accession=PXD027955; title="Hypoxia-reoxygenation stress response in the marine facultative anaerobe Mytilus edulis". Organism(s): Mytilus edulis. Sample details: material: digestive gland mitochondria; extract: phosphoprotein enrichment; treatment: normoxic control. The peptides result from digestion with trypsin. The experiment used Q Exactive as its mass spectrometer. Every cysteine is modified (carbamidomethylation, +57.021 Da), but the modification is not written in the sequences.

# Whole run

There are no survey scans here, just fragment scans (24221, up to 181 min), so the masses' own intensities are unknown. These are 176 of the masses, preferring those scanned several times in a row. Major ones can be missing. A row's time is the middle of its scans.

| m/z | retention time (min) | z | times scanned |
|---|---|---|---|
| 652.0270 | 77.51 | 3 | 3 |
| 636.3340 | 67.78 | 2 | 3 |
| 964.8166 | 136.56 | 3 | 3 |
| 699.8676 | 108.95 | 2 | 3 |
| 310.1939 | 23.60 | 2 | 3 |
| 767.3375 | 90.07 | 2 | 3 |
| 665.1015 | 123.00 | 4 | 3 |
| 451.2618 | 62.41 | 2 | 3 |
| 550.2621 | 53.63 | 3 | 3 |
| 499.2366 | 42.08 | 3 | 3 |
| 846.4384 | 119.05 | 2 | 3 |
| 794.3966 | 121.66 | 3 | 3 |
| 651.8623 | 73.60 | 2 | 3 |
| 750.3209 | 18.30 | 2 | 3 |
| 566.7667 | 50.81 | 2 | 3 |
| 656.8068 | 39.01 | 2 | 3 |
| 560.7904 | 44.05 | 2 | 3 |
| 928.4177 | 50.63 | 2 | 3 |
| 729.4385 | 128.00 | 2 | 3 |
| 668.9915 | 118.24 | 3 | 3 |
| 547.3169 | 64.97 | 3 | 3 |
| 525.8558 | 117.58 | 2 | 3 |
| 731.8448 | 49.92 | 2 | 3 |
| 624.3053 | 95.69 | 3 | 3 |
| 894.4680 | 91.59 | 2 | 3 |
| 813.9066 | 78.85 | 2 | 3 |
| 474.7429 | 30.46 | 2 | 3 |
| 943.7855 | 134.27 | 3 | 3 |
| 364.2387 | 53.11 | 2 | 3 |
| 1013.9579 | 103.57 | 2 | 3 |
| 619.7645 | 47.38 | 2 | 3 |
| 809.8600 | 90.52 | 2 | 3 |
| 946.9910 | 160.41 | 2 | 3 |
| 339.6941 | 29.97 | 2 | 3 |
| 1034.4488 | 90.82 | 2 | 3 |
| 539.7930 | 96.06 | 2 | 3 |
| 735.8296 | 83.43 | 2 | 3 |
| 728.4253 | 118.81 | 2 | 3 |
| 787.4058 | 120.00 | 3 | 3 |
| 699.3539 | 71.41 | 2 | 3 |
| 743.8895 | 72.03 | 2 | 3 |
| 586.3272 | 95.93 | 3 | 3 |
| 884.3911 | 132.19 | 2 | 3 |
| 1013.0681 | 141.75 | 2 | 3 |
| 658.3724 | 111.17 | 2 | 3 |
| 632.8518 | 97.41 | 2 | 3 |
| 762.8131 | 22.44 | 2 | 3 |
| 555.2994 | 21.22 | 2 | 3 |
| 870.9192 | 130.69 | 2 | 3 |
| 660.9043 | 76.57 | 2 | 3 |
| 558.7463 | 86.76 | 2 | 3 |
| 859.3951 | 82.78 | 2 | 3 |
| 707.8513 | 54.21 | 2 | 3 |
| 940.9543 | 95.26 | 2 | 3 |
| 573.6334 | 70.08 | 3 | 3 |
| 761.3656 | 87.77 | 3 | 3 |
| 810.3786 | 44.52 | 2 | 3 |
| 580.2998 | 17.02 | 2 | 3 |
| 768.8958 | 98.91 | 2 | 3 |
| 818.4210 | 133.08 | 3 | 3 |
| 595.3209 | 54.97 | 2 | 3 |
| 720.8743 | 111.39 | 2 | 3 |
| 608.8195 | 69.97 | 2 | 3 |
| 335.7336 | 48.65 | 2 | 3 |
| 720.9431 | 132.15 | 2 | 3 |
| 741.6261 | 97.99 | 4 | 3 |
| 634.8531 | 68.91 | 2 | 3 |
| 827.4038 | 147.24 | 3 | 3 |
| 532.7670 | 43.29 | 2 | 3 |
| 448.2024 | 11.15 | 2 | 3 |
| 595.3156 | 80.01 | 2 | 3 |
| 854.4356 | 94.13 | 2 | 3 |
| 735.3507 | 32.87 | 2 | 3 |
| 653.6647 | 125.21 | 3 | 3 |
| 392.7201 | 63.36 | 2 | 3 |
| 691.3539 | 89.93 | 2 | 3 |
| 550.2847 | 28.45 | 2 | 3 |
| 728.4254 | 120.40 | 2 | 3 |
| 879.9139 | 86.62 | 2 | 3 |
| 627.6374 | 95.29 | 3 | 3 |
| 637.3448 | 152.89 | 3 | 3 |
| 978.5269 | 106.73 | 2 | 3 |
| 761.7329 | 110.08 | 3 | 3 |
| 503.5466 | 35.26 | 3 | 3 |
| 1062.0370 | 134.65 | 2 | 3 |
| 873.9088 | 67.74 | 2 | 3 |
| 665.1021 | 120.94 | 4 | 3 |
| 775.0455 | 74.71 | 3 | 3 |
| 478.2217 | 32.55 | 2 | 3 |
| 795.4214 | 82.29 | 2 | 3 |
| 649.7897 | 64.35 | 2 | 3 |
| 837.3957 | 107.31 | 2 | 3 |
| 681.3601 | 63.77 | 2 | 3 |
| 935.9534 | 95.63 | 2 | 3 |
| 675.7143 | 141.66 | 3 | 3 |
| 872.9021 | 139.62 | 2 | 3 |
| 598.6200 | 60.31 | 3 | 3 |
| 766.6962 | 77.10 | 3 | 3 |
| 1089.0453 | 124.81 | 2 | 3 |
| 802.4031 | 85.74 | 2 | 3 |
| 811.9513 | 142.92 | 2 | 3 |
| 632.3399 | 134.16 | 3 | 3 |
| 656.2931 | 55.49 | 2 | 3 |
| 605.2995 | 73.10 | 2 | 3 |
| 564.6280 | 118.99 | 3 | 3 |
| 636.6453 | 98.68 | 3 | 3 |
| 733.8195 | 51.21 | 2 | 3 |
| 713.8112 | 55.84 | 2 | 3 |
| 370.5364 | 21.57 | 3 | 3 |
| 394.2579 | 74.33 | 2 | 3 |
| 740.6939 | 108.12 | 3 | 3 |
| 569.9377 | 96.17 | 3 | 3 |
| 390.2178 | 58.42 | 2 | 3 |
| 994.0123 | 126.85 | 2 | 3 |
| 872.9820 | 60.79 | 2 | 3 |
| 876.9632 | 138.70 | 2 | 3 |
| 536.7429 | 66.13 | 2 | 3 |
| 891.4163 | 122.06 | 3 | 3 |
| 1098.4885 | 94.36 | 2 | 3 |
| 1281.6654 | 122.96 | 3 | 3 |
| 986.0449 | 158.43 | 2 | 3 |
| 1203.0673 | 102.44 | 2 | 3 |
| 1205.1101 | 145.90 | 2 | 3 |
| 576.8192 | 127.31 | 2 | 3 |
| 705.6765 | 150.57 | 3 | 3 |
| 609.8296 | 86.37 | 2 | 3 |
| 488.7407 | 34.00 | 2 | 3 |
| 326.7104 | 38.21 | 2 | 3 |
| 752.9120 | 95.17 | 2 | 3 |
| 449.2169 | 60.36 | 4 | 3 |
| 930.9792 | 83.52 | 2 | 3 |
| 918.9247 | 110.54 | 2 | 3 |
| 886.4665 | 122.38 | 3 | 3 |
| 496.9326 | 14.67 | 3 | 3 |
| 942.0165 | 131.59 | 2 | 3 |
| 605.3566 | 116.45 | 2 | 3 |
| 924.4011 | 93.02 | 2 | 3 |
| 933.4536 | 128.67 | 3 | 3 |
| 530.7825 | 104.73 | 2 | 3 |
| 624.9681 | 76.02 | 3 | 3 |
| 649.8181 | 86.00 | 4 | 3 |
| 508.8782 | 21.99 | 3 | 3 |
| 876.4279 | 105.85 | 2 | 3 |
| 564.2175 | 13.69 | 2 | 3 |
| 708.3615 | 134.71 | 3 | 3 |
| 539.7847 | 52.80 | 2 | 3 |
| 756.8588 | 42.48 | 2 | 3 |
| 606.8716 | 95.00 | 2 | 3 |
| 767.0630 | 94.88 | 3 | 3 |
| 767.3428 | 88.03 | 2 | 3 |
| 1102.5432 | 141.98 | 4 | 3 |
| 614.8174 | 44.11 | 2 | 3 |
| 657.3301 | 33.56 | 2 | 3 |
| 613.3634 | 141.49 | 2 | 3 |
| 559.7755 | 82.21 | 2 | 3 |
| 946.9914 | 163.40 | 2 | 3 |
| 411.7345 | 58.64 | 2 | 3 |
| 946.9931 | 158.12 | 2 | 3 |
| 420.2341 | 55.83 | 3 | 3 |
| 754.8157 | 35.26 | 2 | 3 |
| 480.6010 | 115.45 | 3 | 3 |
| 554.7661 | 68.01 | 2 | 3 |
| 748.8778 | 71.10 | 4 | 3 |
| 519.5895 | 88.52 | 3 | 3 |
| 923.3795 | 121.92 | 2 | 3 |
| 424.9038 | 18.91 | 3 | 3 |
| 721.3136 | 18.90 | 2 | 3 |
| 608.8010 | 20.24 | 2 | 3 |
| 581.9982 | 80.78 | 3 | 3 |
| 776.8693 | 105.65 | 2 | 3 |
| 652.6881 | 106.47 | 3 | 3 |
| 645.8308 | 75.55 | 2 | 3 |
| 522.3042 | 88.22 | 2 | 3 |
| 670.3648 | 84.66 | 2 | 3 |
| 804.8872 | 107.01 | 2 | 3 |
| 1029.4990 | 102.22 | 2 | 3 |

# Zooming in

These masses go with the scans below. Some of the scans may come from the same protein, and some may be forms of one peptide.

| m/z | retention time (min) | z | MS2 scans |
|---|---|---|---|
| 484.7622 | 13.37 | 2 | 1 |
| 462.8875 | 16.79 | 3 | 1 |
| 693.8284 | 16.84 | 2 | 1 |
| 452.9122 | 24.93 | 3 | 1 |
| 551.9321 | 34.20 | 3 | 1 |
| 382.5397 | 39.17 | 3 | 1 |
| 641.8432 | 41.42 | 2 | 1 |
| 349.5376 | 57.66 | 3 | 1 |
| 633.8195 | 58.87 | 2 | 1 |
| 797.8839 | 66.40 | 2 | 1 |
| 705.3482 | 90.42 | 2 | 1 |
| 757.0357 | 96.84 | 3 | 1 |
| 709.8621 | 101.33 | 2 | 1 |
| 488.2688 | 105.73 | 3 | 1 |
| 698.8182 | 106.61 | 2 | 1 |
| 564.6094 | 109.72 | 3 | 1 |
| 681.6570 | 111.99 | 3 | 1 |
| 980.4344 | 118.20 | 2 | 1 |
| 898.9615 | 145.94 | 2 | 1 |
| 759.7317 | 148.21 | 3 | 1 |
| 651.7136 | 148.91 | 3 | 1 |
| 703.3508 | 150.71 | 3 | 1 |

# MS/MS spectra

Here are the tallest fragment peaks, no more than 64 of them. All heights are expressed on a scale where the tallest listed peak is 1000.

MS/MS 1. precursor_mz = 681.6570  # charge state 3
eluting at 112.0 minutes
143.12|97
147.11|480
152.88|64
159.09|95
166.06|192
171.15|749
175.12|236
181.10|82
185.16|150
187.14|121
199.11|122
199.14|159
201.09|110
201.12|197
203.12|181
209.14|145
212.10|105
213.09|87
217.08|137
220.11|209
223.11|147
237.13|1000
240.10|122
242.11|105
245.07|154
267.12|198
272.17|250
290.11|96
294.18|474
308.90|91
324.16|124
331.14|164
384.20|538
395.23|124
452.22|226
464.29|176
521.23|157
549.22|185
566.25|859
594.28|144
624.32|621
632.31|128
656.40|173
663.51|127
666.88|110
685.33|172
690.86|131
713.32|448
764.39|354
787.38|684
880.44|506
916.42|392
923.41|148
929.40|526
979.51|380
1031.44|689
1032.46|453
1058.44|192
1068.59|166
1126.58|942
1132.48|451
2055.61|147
Annotation: y1 = 147.11, a2 = 171.15, b2 = 199.14, y2 = 294.18, int. CGL = 331.14, int. PPEQ = 452.22, y4 = 464.29, int. PPEQN = 566.25, y5 = 624.32, int. PPEQNF = 713.32, b7 = 764.39, y6 = 787.38, y7 = 916.42, y8 = 1031.44, y9 = 1132.48
Putative peptide: VVPPEQNFTDEYCGLFK
Estimated probability: 99%
Lower-ranked matches: none in contention
From: CAPNN (MEDL_14116, A0A8S3QR75)

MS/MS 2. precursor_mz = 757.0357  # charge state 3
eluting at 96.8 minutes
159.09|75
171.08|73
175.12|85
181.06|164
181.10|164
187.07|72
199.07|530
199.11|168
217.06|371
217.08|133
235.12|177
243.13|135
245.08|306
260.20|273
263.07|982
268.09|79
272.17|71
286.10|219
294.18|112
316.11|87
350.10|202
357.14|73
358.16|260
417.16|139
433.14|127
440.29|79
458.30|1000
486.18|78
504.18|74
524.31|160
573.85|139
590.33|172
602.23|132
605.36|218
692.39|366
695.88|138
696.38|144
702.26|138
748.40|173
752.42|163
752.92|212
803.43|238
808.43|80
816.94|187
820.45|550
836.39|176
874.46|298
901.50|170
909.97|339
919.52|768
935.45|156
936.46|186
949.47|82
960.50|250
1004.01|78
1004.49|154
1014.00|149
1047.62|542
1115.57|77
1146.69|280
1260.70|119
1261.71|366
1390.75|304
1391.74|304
Annotation: none
Putative peptide: unassigned

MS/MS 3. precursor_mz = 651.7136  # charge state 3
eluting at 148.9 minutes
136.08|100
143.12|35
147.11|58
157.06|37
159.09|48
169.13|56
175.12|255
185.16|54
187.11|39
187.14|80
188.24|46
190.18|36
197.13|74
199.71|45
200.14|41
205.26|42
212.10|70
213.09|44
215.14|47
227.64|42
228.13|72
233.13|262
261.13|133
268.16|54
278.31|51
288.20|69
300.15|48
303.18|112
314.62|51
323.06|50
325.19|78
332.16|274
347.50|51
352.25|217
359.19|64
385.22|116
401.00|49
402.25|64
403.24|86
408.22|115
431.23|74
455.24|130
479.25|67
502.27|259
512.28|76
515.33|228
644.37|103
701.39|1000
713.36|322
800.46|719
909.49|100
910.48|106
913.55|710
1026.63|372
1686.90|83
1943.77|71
Annotation: y1 = 175.12, int. LT-CO = 187.14, b2-CH4SO = 197.13, int. NL-CO = 200.14, int. PN = 212.10, int. LT = 215.14, int. NL = 228.13, a2 = 233.13, b2 = 261.13, b3-CH4SO = 268.16, int. GEL = 300.15, y3 = 303.18, int. PNL = 325.19, b3 = 332.16, y4-NH3 = 385.22, y4 = 402.25, b4 = 431.23, b5 = 502.27, y5 = 515.33, y6 = 644.37, y7 = 701.39, b7 = 713.36, y8 = 800.46, b9-H2O = 909.49, b9-H2O M+1 = 910.48, y9 = 913.55, y10 = 1026.63
Putative peptide: M[Oxidation]LAVAPNLTILVGELVGAR
Estimated probability: 99%
Lower-ranked matches: none in contention
From: NOP58 (MEDL_8403, A0A8S3QF64)

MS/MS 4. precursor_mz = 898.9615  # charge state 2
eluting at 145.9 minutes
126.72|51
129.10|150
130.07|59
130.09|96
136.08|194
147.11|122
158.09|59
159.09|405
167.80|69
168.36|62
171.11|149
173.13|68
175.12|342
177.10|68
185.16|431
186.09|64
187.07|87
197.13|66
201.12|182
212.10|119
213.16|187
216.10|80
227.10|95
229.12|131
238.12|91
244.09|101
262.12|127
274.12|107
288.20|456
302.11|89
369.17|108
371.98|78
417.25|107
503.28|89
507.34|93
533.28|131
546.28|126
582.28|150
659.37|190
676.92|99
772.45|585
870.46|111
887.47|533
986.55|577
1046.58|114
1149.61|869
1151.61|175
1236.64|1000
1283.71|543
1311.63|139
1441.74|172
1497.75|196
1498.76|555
Annotation: Imm-Y = 136.08, y1-NH3 = 158.09, b2 = 171.11, y1 = 175.12, int. GE = 187.07, int. DL-CO = 201.12, int. DL = 229.12, int. GEG = 244.09, int. GGF = 262.12, y2 = 288.20, y3 = 417.25, y4 = 546.28, y5 = 659.37, y6 = 772.45, y7-NH3 = 870.46, y7 = 887.47, y8 = 986.55, y9 = 1149.61, y10 = 1236.64, y13 = 1497.75
Putative peptide: LGEGGFSYVDLIEEIR
Estimated probability: 99%
Lower-ranked matches: none in contention
From: non-specific serine/threonine protein kinase (MEDL_27629, A0A8S3RVF7)

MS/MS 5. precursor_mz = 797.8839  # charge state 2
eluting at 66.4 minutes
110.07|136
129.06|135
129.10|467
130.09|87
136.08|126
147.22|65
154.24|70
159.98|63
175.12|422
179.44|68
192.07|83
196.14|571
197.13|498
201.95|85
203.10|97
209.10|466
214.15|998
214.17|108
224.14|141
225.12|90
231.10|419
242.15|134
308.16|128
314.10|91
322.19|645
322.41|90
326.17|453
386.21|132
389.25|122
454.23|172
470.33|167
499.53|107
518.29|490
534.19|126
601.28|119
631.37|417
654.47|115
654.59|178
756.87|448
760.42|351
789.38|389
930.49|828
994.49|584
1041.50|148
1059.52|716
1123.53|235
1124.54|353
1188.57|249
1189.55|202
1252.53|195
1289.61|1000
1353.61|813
Annotation: y1 = 175.12, a2 = 214.15, b2-H2O = 224.14, b2-NH3 = 225.12, b2 = 242.15, b3-NH3 = 326.17, y3 = 389.25, y7++ = 454.23, y4 = 518.29, b5 = 601.28, y5 = 631.37, y6 = 760.42, y8-CH4SO = 930.49, y8 = 994.49, y9-CH4SO = 1059.52, y9 = 1123.53, y10-CH4SO = 1188.57, y11-CH4SO = 1289.61, y11 = 1353.61
Putative peptide: QITEESM[Oxidation]EIETIR
Estimated probability: 99%
Lower-ranked matches: none in contention
From: Uncharacterized protein (MEDL_55050, A0A8S3UAU5)

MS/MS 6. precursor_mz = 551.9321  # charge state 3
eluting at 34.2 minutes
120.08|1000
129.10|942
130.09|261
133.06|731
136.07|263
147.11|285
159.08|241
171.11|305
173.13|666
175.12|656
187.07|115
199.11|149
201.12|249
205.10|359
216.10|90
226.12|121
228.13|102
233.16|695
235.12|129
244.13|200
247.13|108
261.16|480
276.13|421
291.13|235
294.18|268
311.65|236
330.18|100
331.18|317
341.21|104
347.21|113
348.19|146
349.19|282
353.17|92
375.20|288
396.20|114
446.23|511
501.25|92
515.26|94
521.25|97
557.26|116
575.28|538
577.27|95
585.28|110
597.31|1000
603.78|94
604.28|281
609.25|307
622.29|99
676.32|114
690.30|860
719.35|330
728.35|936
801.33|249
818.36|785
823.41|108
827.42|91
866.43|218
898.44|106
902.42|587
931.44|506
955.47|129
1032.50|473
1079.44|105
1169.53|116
Annotation: a2 = 171.11, y1 = 175.12, b2 = 199.11, b6++ = 311.65, b7-H2O++ = 353.17, y3 = 375.20, y4 = 446.23, y5-H2O = 557.26, y5 = 575.28, y10++ = 585.28, b6-H2O = 604.28, b6 = 622.29, y12-NH3++ = 676.32, y6 = 690.30, y13-H2O++ = 719.35, y13++ = 728.35, y7-NH3 = 801.33, y7 = 818.36, y8 = 931.44, y9 = 1032.50, y10 = 1169.53
Putative peptide: TPSQAHTLQDEAAER
Estimated probability: 99%
Lower-ranked matches: none in contention
From: non-specific serine/threonine protein kinase (MEDL_27629, A0A8S3RVF7)

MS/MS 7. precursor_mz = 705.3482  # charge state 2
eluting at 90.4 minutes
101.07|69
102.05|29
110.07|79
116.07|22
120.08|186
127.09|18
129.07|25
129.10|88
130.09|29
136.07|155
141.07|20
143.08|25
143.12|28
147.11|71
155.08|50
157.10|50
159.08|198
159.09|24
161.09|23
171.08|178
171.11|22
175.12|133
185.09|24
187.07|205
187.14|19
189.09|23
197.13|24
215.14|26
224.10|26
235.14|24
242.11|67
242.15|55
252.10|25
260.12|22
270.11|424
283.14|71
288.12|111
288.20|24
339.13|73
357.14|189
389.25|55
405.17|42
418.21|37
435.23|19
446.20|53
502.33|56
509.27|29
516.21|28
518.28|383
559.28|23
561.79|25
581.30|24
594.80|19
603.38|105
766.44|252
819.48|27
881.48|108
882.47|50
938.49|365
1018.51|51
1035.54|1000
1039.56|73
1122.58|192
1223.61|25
Annotation: int. PG-CO = 127.09, Imm-Y = 136.07, int. PG = 155.08, int. SP-CO = 157.10, a2 = 159.08, int. TS-CO = 161.09, int. TS-H2O = 171.08, y1 = 175.12, int. SP = 185.09, b2 = 187.07, int. TL-CO = 187.14, int. TS = 189.09, int. TL-H2O = 197.13, int. TL = 215.14, int. SPG-H2O = 224.10, int. SPG = 242.11, a3 = 260.12, b3-H2O = 270.11, b3 = 288.12, y2 = 288.20, b4-H2O = 357.14, y3 = 389.25, y4 = 502.33, y9-H2O++ = 509.27, y9++ = 518.28, y10++ = 561.79, y5 = 603.38, y6 = 766.44, y7 = 881.48, y8 = 938.49, y9-NH3 = 1018.51, y9 = 1035.54, y10 = 1122.58, y11 = 1223.61
Putative peptide: DATSPGDYTLTLR
Estimated probability: 99%
Lower-ranked matches: none in contention
From: PIK3R1_2_3 (MEDL_24458, A0A8S3S046)

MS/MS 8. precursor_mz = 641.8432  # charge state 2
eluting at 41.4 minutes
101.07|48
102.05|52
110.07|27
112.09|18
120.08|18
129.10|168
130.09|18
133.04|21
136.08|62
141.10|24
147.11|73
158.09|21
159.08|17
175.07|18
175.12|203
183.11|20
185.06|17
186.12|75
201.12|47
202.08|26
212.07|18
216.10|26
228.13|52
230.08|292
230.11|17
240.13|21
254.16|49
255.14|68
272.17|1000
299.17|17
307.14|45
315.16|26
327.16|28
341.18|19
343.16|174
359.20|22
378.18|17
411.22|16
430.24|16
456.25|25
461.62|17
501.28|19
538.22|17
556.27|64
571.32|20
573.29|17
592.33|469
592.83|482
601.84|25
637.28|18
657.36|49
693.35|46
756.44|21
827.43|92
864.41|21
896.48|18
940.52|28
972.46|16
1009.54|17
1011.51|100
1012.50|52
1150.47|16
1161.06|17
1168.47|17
Annotation: Imm-Q = 101.07, Imm-R-NH3 = 112.09, y1-NH3 = 158.09, y1 = 175.12, int. IS-H2O = 183.11, int. IS = 201.12, a2 = 202.08, b2-H2O = 212.07, int. SQ = 216.10, int. NL = 228.13, b2 = 230.08, y2-H2O = 254.16, y2-NH3 = 255.14, y2 = 272.17, a3 = 315.16, int. KPD = 341.18, b3 = 343.16, b4 = 456.25, y7 = 827.43, b8 = 896.48, y8 = 940.52, b9 = 1011.51
Putative peptide: DNLISQKPDPR
Estimated probability: 99%
Lower-ranked matches: none in contention
From: Uncharacterized protein (MEDL_55050, A0A8S3UAU5)

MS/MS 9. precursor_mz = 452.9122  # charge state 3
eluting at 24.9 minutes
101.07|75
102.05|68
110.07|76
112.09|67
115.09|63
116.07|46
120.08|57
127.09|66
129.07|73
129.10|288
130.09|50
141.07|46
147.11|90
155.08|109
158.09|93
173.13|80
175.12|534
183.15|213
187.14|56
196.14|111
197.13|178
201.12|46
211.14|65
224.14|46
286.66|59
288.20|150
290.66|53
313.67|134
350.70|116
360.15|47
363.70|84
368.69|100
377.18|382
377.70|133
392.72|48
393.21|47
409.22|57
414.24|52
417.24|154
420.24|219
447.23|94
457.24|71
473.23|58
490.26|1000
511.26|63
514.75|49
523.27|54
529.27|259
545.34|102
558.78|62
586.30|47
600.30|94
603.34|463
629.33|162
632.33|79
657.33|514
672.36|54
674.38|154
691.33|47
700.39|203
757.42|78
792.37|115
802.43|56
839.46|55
Annotation: int. AG-CO = 101.07, Imm-E = 102.05, Imm-R-NH3 = 112.09, int. GP-CO = 127.09, int. AG = 129.07, int. GP = 155.08, y1-NH3 = 158.09, int. LS-CO = 173.13, y1 = 175.12, int. PI-CO = 183.15, int. LS = 201.12, int. PI = 211.14, y6++ = 350.70, y3-NH3 = 360.15, b7-H2O++ = 368.69, y3 = 377.18, b7++ = 377.70, b3 = 414.24, prec-NH3+++ = 447.23, y4-NH3 = 473.23, y4 = 490.26, b4-H2O = 511.26, b4 = 529.27, b5 = 600.30, y5 = 603.34, a6 = 629.33, b6 = 657.33, y6 = 700.39, y7 = 757.42
Putative peptide: RKEDAGPILSDR
Estimated probability: 99%
Lower-ranked matches: none in contention
From: hydroxyacid-oxoacid transhydrogenase (MEDL_51402, A0A8S3U136)

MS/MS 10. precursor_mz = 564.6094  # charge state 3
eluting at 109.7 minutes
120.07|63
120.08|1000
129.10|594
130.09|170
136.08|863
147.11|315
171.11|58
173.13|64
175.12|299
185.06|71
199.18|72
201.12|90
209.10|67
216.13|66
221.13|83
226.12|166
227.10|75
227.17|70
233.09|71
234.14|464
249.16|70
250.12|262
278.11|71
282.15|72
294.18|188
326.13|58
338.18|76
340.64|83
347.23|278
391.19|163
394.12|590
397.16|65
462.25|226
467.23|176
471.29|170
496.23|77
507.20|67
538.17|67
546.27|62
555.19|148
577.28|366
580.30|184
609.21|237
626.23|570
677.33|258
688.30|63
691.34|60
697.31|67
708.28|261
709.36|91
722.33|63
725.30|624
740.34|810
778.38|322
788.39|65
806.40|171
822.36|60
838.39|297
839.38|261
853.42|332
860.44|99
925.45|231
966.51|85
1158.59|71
Annotation: Imm-F = 120.08, Imm-Y = 136.08, y1 = 175.12, a2 = 250.12, b2 = 278.11, y4++ = 282.15, y2 = 338.18, b3 = 391.19, y4-NH3 = 546.27, y5 = 677.33, y6 = 778.38, y7 = 925.45
Putative peptide: NYLQTFFTNPQYR
Estimated probability: 99%
Lower-ranked matches: none in contention
From: CAPNN (MEDL_14116, A0A8S3QR75)
Another precursor seems to contribute: DNGMHAVIIYDDLSK, 3+, precursor 564.28. Ions: y1 = 147.11, y2 = 234.14, y3 = 347.23, y4 = 462.25, b5 = 555.19, y5 = 577.28, b6 = 626.23, b7 = 725.30, y6 = 740.34, y7 = 853.42, y8 = 966.51

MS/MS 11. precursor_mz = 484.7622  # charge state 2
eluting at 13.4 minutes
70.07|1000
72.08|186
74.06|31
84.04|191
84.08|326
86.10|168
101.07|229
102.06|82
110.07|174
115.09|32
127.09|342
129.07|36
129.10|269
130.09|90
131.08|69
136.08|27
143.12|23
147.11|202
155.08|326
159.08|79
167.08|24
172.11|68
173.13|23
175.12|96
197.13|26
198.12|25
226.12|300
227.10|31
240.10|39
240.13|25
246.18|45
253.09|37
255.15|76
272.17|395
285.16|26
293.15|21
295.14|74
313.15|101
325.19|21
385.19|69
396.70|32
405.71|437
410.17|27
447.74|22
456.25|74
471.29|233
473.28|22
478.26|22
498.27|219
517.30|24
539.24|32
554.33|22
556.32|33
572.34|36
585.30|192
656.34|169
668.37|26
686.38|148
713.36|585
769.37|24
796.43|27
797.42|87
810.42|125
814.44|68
Annotation: Imm-P = 70.07, Imm-V = 72.08, Imm-T = 74.06, Imm-Q-NH3 = 84.04, Imm-K-NH3 = 84.08, Imm-Q = 101.07, a2 = 127.09, y1-H2O = 129.10, y1-NH3 = 130.09, y1 = 147.11, b2 = 155.08, y2 = 246.18, a3 = 255.15, int. NTP-H2O = 295.14, int. NTP = 313.15, int. PQV = 325.19, y8-NH3++ = 447.74, y8++ = 456.25, y4 = 471.29, y5-H2O = 554.33, y5 = 572.34, y6-H2O = 668.37, y6 = 686.38, y7-H2O = 796.43, y7-NH3 = 797.42, y7 = 814.44
Putative peptide: GPQNTPQVK
Estimated probability: 99%
Lower-ranked matches: none in contention
From: Lysine--tRNA ligase (MEDL_31504, A0A8S3SBV5)

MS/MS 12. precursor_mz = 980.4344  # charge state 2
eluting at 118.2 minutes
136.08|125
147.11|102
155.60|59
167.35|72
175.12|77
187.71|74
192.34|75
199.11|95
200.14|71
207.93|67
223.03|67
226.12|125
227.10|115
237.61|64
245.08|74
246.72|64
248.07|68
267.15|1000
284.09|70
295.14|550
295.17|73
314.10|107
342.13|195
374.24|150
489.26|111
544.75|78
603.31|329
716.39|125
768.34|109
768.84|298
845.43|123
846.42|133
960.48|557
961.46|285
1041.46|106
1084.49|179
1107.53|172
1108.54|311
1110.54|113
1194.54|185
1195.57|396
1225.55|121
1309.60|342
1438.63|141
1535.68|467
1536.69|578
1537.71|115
Annotation: y1 = 147.11, int. EP-CO = 199.11, int. EP = 227.10, int. ED = 245.08, a2 = 267.15, b2 = 295.14, int. PED = 342.13, y3 = 374.24, y4 = 489.26, y5 = 603.31, y6 = 716.39, y13++ = 768.34, y13++ M+1 = 768.84, y7 = 845.43, y8 = 960.48, y9 = 1107.53, y10 = 1194.54, y11 = 1309.60, y12 = 1438.63, y13 = 1535.68, y13 M+1 = 1536.69
Putative peptide: FFEPEDSFDEINDNIK picked at isotope +1
Estimated probability: 99%
Lower-ranked matches: none in contention
From: Lysine--tRNA ligase (MEDL_31504, A0A8S3SBV5)

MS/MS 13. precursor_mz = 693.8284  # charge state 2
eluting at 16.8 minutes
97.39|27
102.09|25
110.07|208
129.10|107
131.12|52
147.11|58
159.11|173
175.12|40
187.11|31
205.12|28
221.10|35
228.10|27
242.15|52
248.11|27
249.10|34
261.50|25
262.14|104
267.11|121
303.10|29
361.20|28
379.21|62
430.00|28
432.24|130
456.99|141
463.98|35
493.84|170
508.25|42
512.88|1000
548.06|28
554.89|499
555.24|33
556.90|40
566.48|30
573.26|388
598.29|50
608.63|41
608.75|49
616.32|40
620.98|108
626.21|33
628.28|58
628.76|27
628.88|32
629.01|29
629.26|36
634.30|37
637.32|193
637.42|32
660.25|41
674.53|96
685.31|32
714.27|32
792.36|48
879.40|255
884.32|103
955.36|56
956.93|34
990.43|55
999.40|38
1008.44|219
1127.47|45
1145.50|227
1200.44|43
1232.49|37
Annotation: Imm-H = 110.07, y1-H2O = 129.10, y1 = 147.11, b2 = 242.15, y2 = 262.14, b3-H2O = 361.20, b3 = 379.21, y4 = 432.24, b4 = 508.25, y11++ = 573.26, y12-H2O++ = 628.28, y6 = 634.30, prec-NH3++ = 685.31, y8 = 792.36, y9 = 879.40, y10-H2O = 990.43, y10 = 1008.44, y11-H2O = 1127.47, y11 = 1145.50
Putative peptide: IQHESGTSDGLDK
Estimated probability: 99%
Lower-ranked matches: none in contention
From: PIK3R1_2_3 (MEDL_24458, A0A8S3S046)

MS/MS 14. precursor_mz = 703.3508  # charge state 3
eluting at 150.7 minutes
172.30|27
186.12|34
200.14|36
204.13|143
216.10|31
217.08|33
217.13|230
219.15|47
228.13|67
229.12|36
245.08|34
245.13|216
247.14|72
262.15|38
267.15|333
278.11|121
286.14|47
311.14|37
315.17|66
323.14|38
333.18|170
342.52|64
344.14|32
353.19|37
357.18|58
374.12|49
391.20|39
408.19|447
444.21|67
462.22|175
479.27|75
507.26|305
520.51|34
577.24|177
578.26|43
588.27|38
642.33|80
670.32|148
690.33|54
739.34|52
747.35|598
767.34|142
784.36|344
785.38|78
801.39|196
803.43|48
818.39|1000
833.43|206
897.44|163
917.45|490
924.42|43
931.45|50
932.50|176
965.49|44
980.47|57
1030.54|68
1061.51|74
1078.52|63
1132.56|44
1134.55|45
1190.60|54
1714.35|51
Annotation: y2-H2O = 186.12, int. NI-CO = 200.14, y2 = 204.13, int. DE-CO = 217.08, int. FP-CO = 217.13, int. NI = 228.13, int. LD = 229.12, int. DE = 245.08, int. FP = 245.13, a2 = 267.15, int. YN = 278.11, int. GLD = 286.14, int. FY = 311.14, y3-H2O = 315.17, y3 = 333.18, int. AGLD = 357.18, int. DEE = 374.12, int. YNI = 391.20, int. PFY = 408.19, y4-H2O = 444.21, y4 = 462.22, y10-NH3++ = 507.26, y5 = 577.24, int. PFYVY = 670.32, y6 = 690.33, y7 = 747.35, int. PFYVYN = 784.36, b6 = 801.39, y8 = 818.39, y9 = 917.45, y10 = 1030.54, b8 = 1078.52
Putative peptide: FFPFYVYNIVAGLDEEGK
Estimated probability: 98%
Lower-ranked matches: none in contention
From: Proteasome subunit beta (MEDL_14740, A0A8S3QZD1)

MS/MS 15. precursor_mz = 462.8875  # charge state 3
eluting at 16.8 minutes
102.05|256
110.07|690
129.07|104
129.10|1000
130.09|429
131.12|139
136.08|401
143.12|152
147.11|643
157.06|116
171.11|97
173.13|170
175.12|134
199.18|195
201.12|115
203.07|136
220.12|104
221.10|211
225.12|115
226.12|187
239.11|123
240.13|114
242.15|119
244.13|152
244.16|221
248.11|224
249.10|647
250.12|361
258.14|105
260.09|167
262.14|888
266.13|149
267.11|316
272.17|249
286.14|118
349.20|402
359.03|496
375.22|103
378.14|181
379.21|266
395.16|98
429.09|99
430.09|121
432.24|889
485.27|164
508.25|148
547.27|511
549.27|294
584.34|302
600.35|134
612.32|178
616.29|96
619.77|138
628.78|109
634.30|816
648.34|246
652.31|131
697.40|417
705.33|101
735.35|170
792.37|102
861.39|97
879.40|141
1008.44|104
The same neutral mass as scan 13, at another charge and at about the same time. Shared peaks include that scan's b4, y1, y2, y4, y6, y8, y9 and y10.
Annotation: Imm-E = 102.05, Imm-H = 110.07, y1-H2O = 129.10, y1-NH3 = 130.09, int. GL-CO = 143.12, y1 = 147.11, int. GL = 171.11, int. SD = 203.07, b2-NH3 = 225.12, int. HE-CO = 239.11, b2 = 242.15, y2-H2O = 244.13, int. HE-H2O = 249.10, int. SDG = 260.09, y2 = 262.14, int. QH = 266.13, int. HE = 267.11, int. DGL = 286.14, y3 = 375.22, b3 = 379.21, int. QHE = 395.16, y4 = 432.24, b4 = 508.25, y5 = 547.27, y6-H2O = 616.29, y12-NH3++ = 628.78, y6 = 634.30, b6 = 652.31, y7 = 735.35, y8 = 792.37, y9-H2O = 861.39, y9 = 879.40, y10 = 1008.44
Putative peptide: IQHESGTSDGLDK
Estimated probability: 99%
Lower-ranked matches: none in contention
From: PIK3R1_2_3 (MEDL_24458, A0A8S3S046)

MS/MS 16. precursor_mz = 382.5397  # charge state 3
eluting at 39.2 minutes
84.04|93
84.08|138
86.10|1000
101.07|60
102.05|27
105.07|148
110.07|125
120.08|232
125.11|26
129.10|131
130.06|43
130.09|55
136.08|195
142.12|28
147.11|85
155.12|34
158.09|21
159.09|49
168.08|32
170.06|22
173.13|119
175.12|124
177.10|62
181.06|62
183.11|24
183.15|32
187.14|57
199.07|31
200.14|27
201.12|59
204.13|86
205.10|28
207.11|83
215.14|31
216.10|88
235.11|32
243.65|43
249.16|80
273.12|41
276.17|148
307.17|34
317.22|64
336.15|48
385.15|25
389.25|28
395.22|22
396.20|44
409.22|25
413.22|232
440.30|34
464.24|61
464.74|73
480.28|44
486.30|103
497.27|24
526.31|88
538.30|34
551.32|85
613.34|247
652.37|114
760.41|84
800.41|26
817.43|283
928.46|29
Annotation: Imm-Q-NH3 = 84.04, Imm-L/I = 86.10, Imm-Q = 101.07, Imm-H = 110.07, Imm-F = 120.08, y1-NH3 = 158.09, a2 = 173.13, y1 = 175.12, int. GF-CO = 177.10, b2-H2O = 183.11, b2 = 201.12, int. GF = 205.10, y3++ = 207.11, int. SQ = 216.10, int. FS = 235.11, int. SQG = 273.12, y2 = 276.17, y5++ = 307.17, y3-H2O = 395.22, y3-NH3 = 396.20, y7++ = 409.22, y3 = 413.22, y8-H2O++ = 464.24, y8-NH3++ = 464.74, y4 = 526.31, y5 = 613.34, y6 = 760.41, y7 = 817.43, y8-NH3 = 928.46
Putative peptide: LSQGFSIHTR
Estimated probability: 99%
Lower-ranked matches: none in contention
From: Proteasome subunit beta (MEDL_14740, A0A8S3QZD1)

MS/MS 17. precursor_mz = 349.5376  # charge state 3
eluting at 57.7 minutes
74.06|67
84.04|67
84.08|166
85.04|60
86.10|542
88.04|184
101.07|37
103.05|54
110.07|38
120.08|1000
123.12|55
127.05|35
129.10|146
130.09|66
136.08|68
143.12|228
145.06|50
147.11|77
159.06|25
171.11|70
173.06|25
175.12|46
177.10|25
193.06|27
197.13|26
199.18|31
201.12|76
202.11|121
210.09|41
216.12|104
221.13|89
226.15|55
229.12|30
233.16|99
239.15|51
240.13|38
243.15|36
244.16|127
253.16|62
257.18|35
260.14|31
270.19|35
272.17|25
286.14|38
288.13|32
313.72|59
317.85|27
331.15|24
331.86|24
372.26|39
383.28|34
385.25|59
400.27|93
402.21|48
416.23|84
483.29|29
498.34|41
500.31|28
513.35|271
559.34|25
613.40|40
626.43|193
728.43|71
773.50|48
Annotation: y1++ = 74.06, Imm-K-NH3 = 84.08, Imm-L/I = 86.10, a1 = 88.04, Imm-F = 120.08, y1-H2O = 129.10, y1-NH3 = 130.09, a2 = 145.06, y1 = 147.11, b2 = 173.06, y2-H2O = 226.15, y2 = 244.16, y4++ = 257.18, int. IR = 270.19, y5++ = 313.72, int. LIR = 383.28, y3 = 400.27, y4 = 513.35, y5 = 626.43, y6 = 773.50
Putative peptide: DGTFLIRPK
Estimated probability: 99%
Lower-ranked matches: none in contention
From: PIK3R1_2_3 (MEDL_24458, A0A8S3S046)

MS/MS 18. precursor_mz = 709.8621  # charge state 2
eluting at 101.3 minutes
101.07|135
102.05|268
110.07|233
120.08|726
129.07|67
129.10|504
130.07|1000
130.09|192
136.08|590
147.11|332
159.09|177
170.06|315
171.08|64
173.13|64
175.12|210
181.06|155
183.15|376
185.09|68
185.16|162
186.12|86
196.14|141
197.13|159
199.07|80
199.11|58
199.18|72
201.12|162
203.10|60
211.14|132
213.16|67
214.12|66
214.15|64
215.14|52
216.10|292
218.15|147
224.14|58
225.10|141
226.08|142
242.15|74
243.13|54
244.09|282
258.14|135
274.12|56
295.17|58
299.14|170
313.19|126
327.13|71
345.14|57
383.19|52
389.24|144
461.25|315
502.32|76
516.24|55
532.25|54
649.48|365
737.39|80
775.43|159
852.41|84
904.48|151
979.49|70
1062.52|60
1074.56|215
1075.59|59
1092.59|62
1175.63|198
Annotation: Imm-E = 102.05, y1-H2O = 129.10, y1-NH3 = 130.09, y1 = 147.11, Imm-W = 159.09, a2 = 216.10, b2-H2O = 226.08, b2 = 244.09, y2-H2O = 258.14, b3-H2O = 327.13, b3 = 345.14, y3 = 389.24, y4 = 502.32, int. IESW = 516.24, y6 = 775.43, y7 = 904.48, y9 = 1074.56, y10 = 1175.63
Putative peptide: NETGIESWIIEK
Estimated probability: 99%
Lower-ranked matches: none in contention
From: Palmitoyltransferase (MEDL_52672, A0A8S3U4B6)

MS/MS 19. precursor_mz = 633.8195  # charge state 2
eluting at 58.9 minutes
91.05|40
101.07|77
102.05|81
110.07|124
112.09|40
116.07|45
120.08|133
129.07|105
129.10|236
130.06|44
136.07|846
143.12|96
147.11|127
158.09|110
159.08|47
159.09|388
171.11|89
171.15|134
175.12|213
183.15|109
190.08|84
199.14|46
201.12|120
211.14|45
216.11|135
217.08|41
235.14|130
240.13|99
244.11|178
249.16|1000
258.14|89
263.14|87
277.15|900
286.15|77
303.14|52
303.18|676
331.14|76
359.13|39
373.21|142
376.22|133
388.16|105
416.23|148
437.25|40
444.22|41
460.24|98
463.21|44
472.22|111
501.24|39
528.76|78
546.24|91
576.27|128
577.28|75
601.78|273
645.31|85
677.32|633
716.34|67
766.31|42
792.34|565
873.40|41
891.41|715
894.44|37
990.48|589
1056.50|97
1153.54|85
Annotation: Imm-Q = 101.07, Imm-R-NH3 = 112.09, Imm-Y = 136.07, y1-NH3 = 158.09, int. TG = 159.08, int. VV-CO = 171.15, y1 = 175.12, int. VV = 199.14, int. DT = 217.08, int. YV-CO = 235.14, a2 = 249.16, int. YV = 263.14, b2 = 277.15, y2-NH3 = 286.15, y2 = 303.18, b3 = 376.22, y7-NH3++ = 388.16, y4-H2O = 501.24, y5 = 576.27, y6 = 677.32, y7 = 792.34, y8-H2O = 873.40, y8 = 891.41, y9 = 990.48, y10 = 1153.54
Putative peptide: IYVVDTGTDQR
Estimated probability: 99%
Lower-ranked matches: none in contention
From: SELENBP1 (MEDL_16819, A0A8S3R0G6)

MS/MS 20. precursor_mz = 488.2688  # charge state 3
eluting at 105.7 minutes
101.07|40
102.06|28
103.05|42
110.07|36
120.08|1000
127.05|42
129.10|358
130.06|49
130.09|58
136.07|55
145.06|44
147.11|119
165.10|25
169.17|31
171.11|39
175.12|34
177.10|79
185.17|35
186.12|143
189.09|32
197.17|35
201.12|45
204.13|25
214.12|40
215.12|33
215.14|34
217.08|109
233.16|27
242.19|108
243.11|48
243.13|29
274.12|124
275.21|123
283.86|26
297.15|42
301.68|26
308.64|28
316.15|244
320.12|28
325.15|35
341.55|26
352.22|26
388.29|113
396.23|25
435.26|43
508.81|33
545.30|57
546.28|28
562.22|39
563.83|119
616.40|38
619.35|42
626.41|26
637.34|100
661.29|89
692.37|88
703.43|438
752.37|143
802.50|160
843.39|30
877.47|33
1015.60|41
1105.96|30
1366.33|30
Annotation: Imm-Q = 101.07, Imm-E = 102.06, Imm-F = 120.08, y1-H2O = 129.10, y1-NH3 = 130.09, a2 = 145.06, y1 = 147.11, int. NV-CO = 186.12, int. SE-CO = 189.09, int. NV = 214.12, int. SE = 217.08, int. LK = 242.19, int. QN = 243.11, y2 = 275.21, int. VSE = 316.15, b3 = 320.12, y6++ = 352.22, y3 = 388.29, b5 = 562.22, y10-NH3++ = 563.83, y5 = 616.40, b6 = 661.29, y6 = 703.43, y7 = 802.50, y9 = 1015.60
Putative peptide: DGFQNVVSEVLKK
Estimated probability: 99%
Lower-ranked matches: none in contention
From: CD9 (MEDL_8463, A0A8S3QAL5)

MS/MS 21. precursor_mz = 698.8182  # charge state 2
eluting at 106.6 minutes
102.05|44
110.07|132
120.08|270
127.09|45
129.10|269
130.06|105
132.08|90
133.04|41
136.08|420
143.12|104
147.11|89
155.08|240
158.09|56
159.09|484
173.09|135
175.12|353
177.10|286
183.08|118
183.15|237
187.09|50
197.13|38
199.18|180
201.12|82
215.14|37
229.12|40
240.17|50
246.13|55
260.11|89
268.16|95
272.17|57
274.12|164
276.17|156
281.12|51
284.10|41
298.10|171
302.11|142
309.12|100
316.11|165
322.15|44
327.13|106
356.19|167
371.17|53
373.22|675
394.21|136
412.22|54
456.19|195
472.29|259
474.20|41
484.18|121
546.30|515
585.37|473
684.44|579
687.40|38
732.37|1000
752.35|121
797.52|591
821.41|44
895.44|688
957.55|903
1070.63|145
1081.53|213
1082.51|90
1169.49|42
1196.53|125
Annotation: a1 = 102.05, Imm-Y = 136.08, y1-NH3 = 158.09, Imm-W = 159.09, a2 = 173.09, y1 = 175.12, b2-H2O = 183.08, b3-H2O = 298.10, b3 = 316.11, b4-H2O = 484.18, y5 = 546.30, y6 = 732.37, y7 = 895.44, y8 = 1081.53, y9 = 1196.53
Putative peptide: EADWYWGNISR
Estimated probability: 99%
Lower-ranked matches: none in contention
From: PIK3R1_2_3 (MEDL_24458, A0A8S3S046)
Another precursor seems to contribute: GDGPICLVLVPTR, 2+, precursor 698.88. Ions: b4 = 327.13, y3 = 373.22, y4 = 472.29, y5 = 585.37, y6 = 684.44, y7 = 797.52, y8 = 957.55, y9 = 1070.63

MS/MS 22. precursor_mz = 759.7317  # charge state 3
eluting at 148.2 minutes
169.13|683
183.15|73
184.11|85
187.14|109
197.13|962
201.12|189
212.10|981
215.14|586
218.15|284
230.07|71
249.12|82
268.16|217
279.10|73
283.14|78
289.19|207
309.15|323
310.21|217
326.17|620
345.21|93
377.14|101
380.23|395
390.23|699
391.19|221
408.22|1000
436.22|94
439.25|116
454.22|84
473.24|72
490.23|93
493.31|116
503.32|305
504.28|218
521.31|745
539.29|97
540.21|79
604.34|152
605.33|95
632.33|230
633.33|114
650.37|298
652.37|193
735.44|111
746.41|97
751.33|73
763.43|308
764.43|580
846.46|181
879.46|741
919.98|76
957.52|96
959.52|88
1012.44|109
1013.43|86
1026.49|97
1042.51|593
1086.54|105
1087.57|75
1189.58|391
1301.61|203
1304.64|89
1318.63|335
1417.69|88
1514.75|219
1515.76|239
Annotation: y2-NH3 = 201.12, a2 = 215.14, y2 = 218.15, y3 = 289.19, int. PNP = 309.15, int. PVI = 310.21, int. PVE = 326.17, int. DNF = 377.14, y4 = 390.23, int. PNPV = 408.22, b4-H2O = 436.22, int. IPVE = 439.25, b4 = 454.22, int. PVEF = 473.24, int. DNFI = 490.23, y5 = 503.32, int. PNPVI = 521.31, b6-H2O = 632.33, b6-NH3 = 633.33, a7 = 735.44, b7-NH3 = 746.41, int. PVEFYD = 751.33, b7 = 763.43, y7 = 764.43, y8 = 879.46, y9 = 1042.51, y10 = 1189.58, y11-NH3 = 1301.61, y11 = 1318.63, y12 = 1417.69, y13 = 1514.75, y13 M+1 = 1515.76
Putative peptide: ELPNPVIPVEFYDNFITAAK
Estimated probability: 99%
Lower-ranked matches: none in contention
From: PIK3R1_2_3 (MEDL_24458, A0A8S3S046)

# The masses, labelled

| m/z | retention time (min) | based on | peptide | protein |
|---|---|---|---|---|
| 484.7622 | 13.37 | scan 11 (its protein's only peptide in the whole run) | GPQNTPQVK | Lysine--tRNA ligase (A0A8S3SBV5) (rests on one peptide) |
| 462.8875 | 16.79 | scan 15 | IQHESGTSDGLDK | PIK3R1_2_3 (A0A8S3S046) |
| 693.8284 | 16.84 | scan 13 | IQHESGTSDGLDK | PIK3R1_2_3 (A0A8S3S046) |
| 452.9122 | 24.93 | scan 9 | RKEDAGPILSDR | hydroxyacid-oxoacid transhydrogenase (A0A8S3U136) |
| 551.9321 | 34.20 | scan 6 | TPSQAHTLQDEAAER | non-specific serine/threonine protein kinase (A0A8S3RVF7) |
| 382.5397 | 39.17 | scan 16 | LSQGFSIHTR | Proteasome subunit beta (A0A8S3QZD1) |
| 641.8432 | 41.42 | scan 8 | DNLISQKPDPR | Uncharacterized protein (A0A8S3UAU5) |
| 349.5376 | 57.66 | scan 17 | DGTFLIRPK | PIK3R1_2_3 (A0A8S3S046) |
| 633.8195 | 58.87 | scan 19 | IYVVDTGTDQR | SELENBP1 (A0A8S3R0G6) |
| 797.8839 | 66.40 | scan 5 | QITEESM[Oxidation]EIETIR | Uncharacterized protein (A0A8S3UAU5) |
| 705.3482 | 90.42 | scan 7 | DATSPGDYTLTLR | PIK3R1_2_3 (A0A8S3S046) |
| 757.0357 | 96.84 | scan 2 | unlabelled | - |
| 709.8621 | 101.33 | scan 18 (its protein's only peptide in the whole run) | NETGIESWIIEK | Palmitoyltransferase (A0A8S3U4B6) (rests on one peptide) |
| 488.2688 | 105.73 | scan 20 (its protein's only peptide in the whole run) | DGFQNVVSEVLKK | CD9 (A0A8S3QAL5) (rests on one peptide) |
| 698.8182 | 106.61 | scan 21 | EADWYWGNISR | PIK3R1_2_3 (A0A8S3S046) |
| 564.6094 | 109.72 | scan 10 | NYLQTFFTNPQYR | CAPNN (A0A8S3QR75) |
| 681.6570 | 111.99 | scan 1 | VVPPEQNFTDEYCGLFK | CAPNN (A0A8S3QR75) |
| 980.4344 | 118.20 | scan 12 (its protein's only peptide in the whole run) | FFEPEDSFDEINDNIK picked at isotope +1 | Lysine--tRNA ligase (A0A8S3SBV5) (rests on one peptide) |
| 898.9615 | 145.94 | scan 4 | LGEGGFSYVDLIEEIR | non-specific serine/threonine protein kinase (A0A8S3RVF7) |
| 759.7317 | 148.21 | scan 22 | ELPNPVIPVEFYDNFITAAK | PIK3R1_2_3 (A0A8S3S046) |
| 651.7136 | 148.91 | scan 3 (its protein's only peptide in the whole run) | M[Oxidation]LAVAPNLTILVGELVGAR | NOP58 (A0A8S3QF64) (rests on one peptide) |
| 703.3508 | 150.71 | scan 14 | FFPFYVYNIVAGLDEEGK | Proteasome subunit beta (A0A8S3QZD1) |

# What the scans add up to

- Scans 1 and 10: 2 peptides of CAPNN (MEDL_14116, A0A8S3QR75). These scans cover residues 39-55 and 301-313 of its 653 residues.
- Scans 4 and 6: 2 peptides of non-specific serine/threonine protein kinase (MEDL_27629, A0A8S3RVF7). These scans cover residues 23-38 and 185-199 of its 2457 residues.
- Scans 5 and 8: 2 peptides of Uncharacterized protein (MEDL_55050, A0A8S3UAU5). These scans cover residues 156-168 and 239-249 of its 395 residues.
- Scans 7, 13, 15, 17, 21 and 22: 5 peptides of PIK3R1_2_3 (MEDL_24458, A0A8S3S046). These scans cover residues 2142-2161, 2197-2209, 2286-2296, 2315-2327 and 2572-2580 of its 2672 residues.
- Scans 11 and 12: 2 peptides of Lysine--tRNA ligase (MEDL_31504, A0A8S3SBV5). These scans cover residues 101-109 and 213-228 of its 752 residues.
- Scans 14 and 16: 2 peptides of Proteasome subunit beta (MEDL_14740, A0A8S3QZD1). These scans cover residues 49-58 and 121-138 of its 233 residues.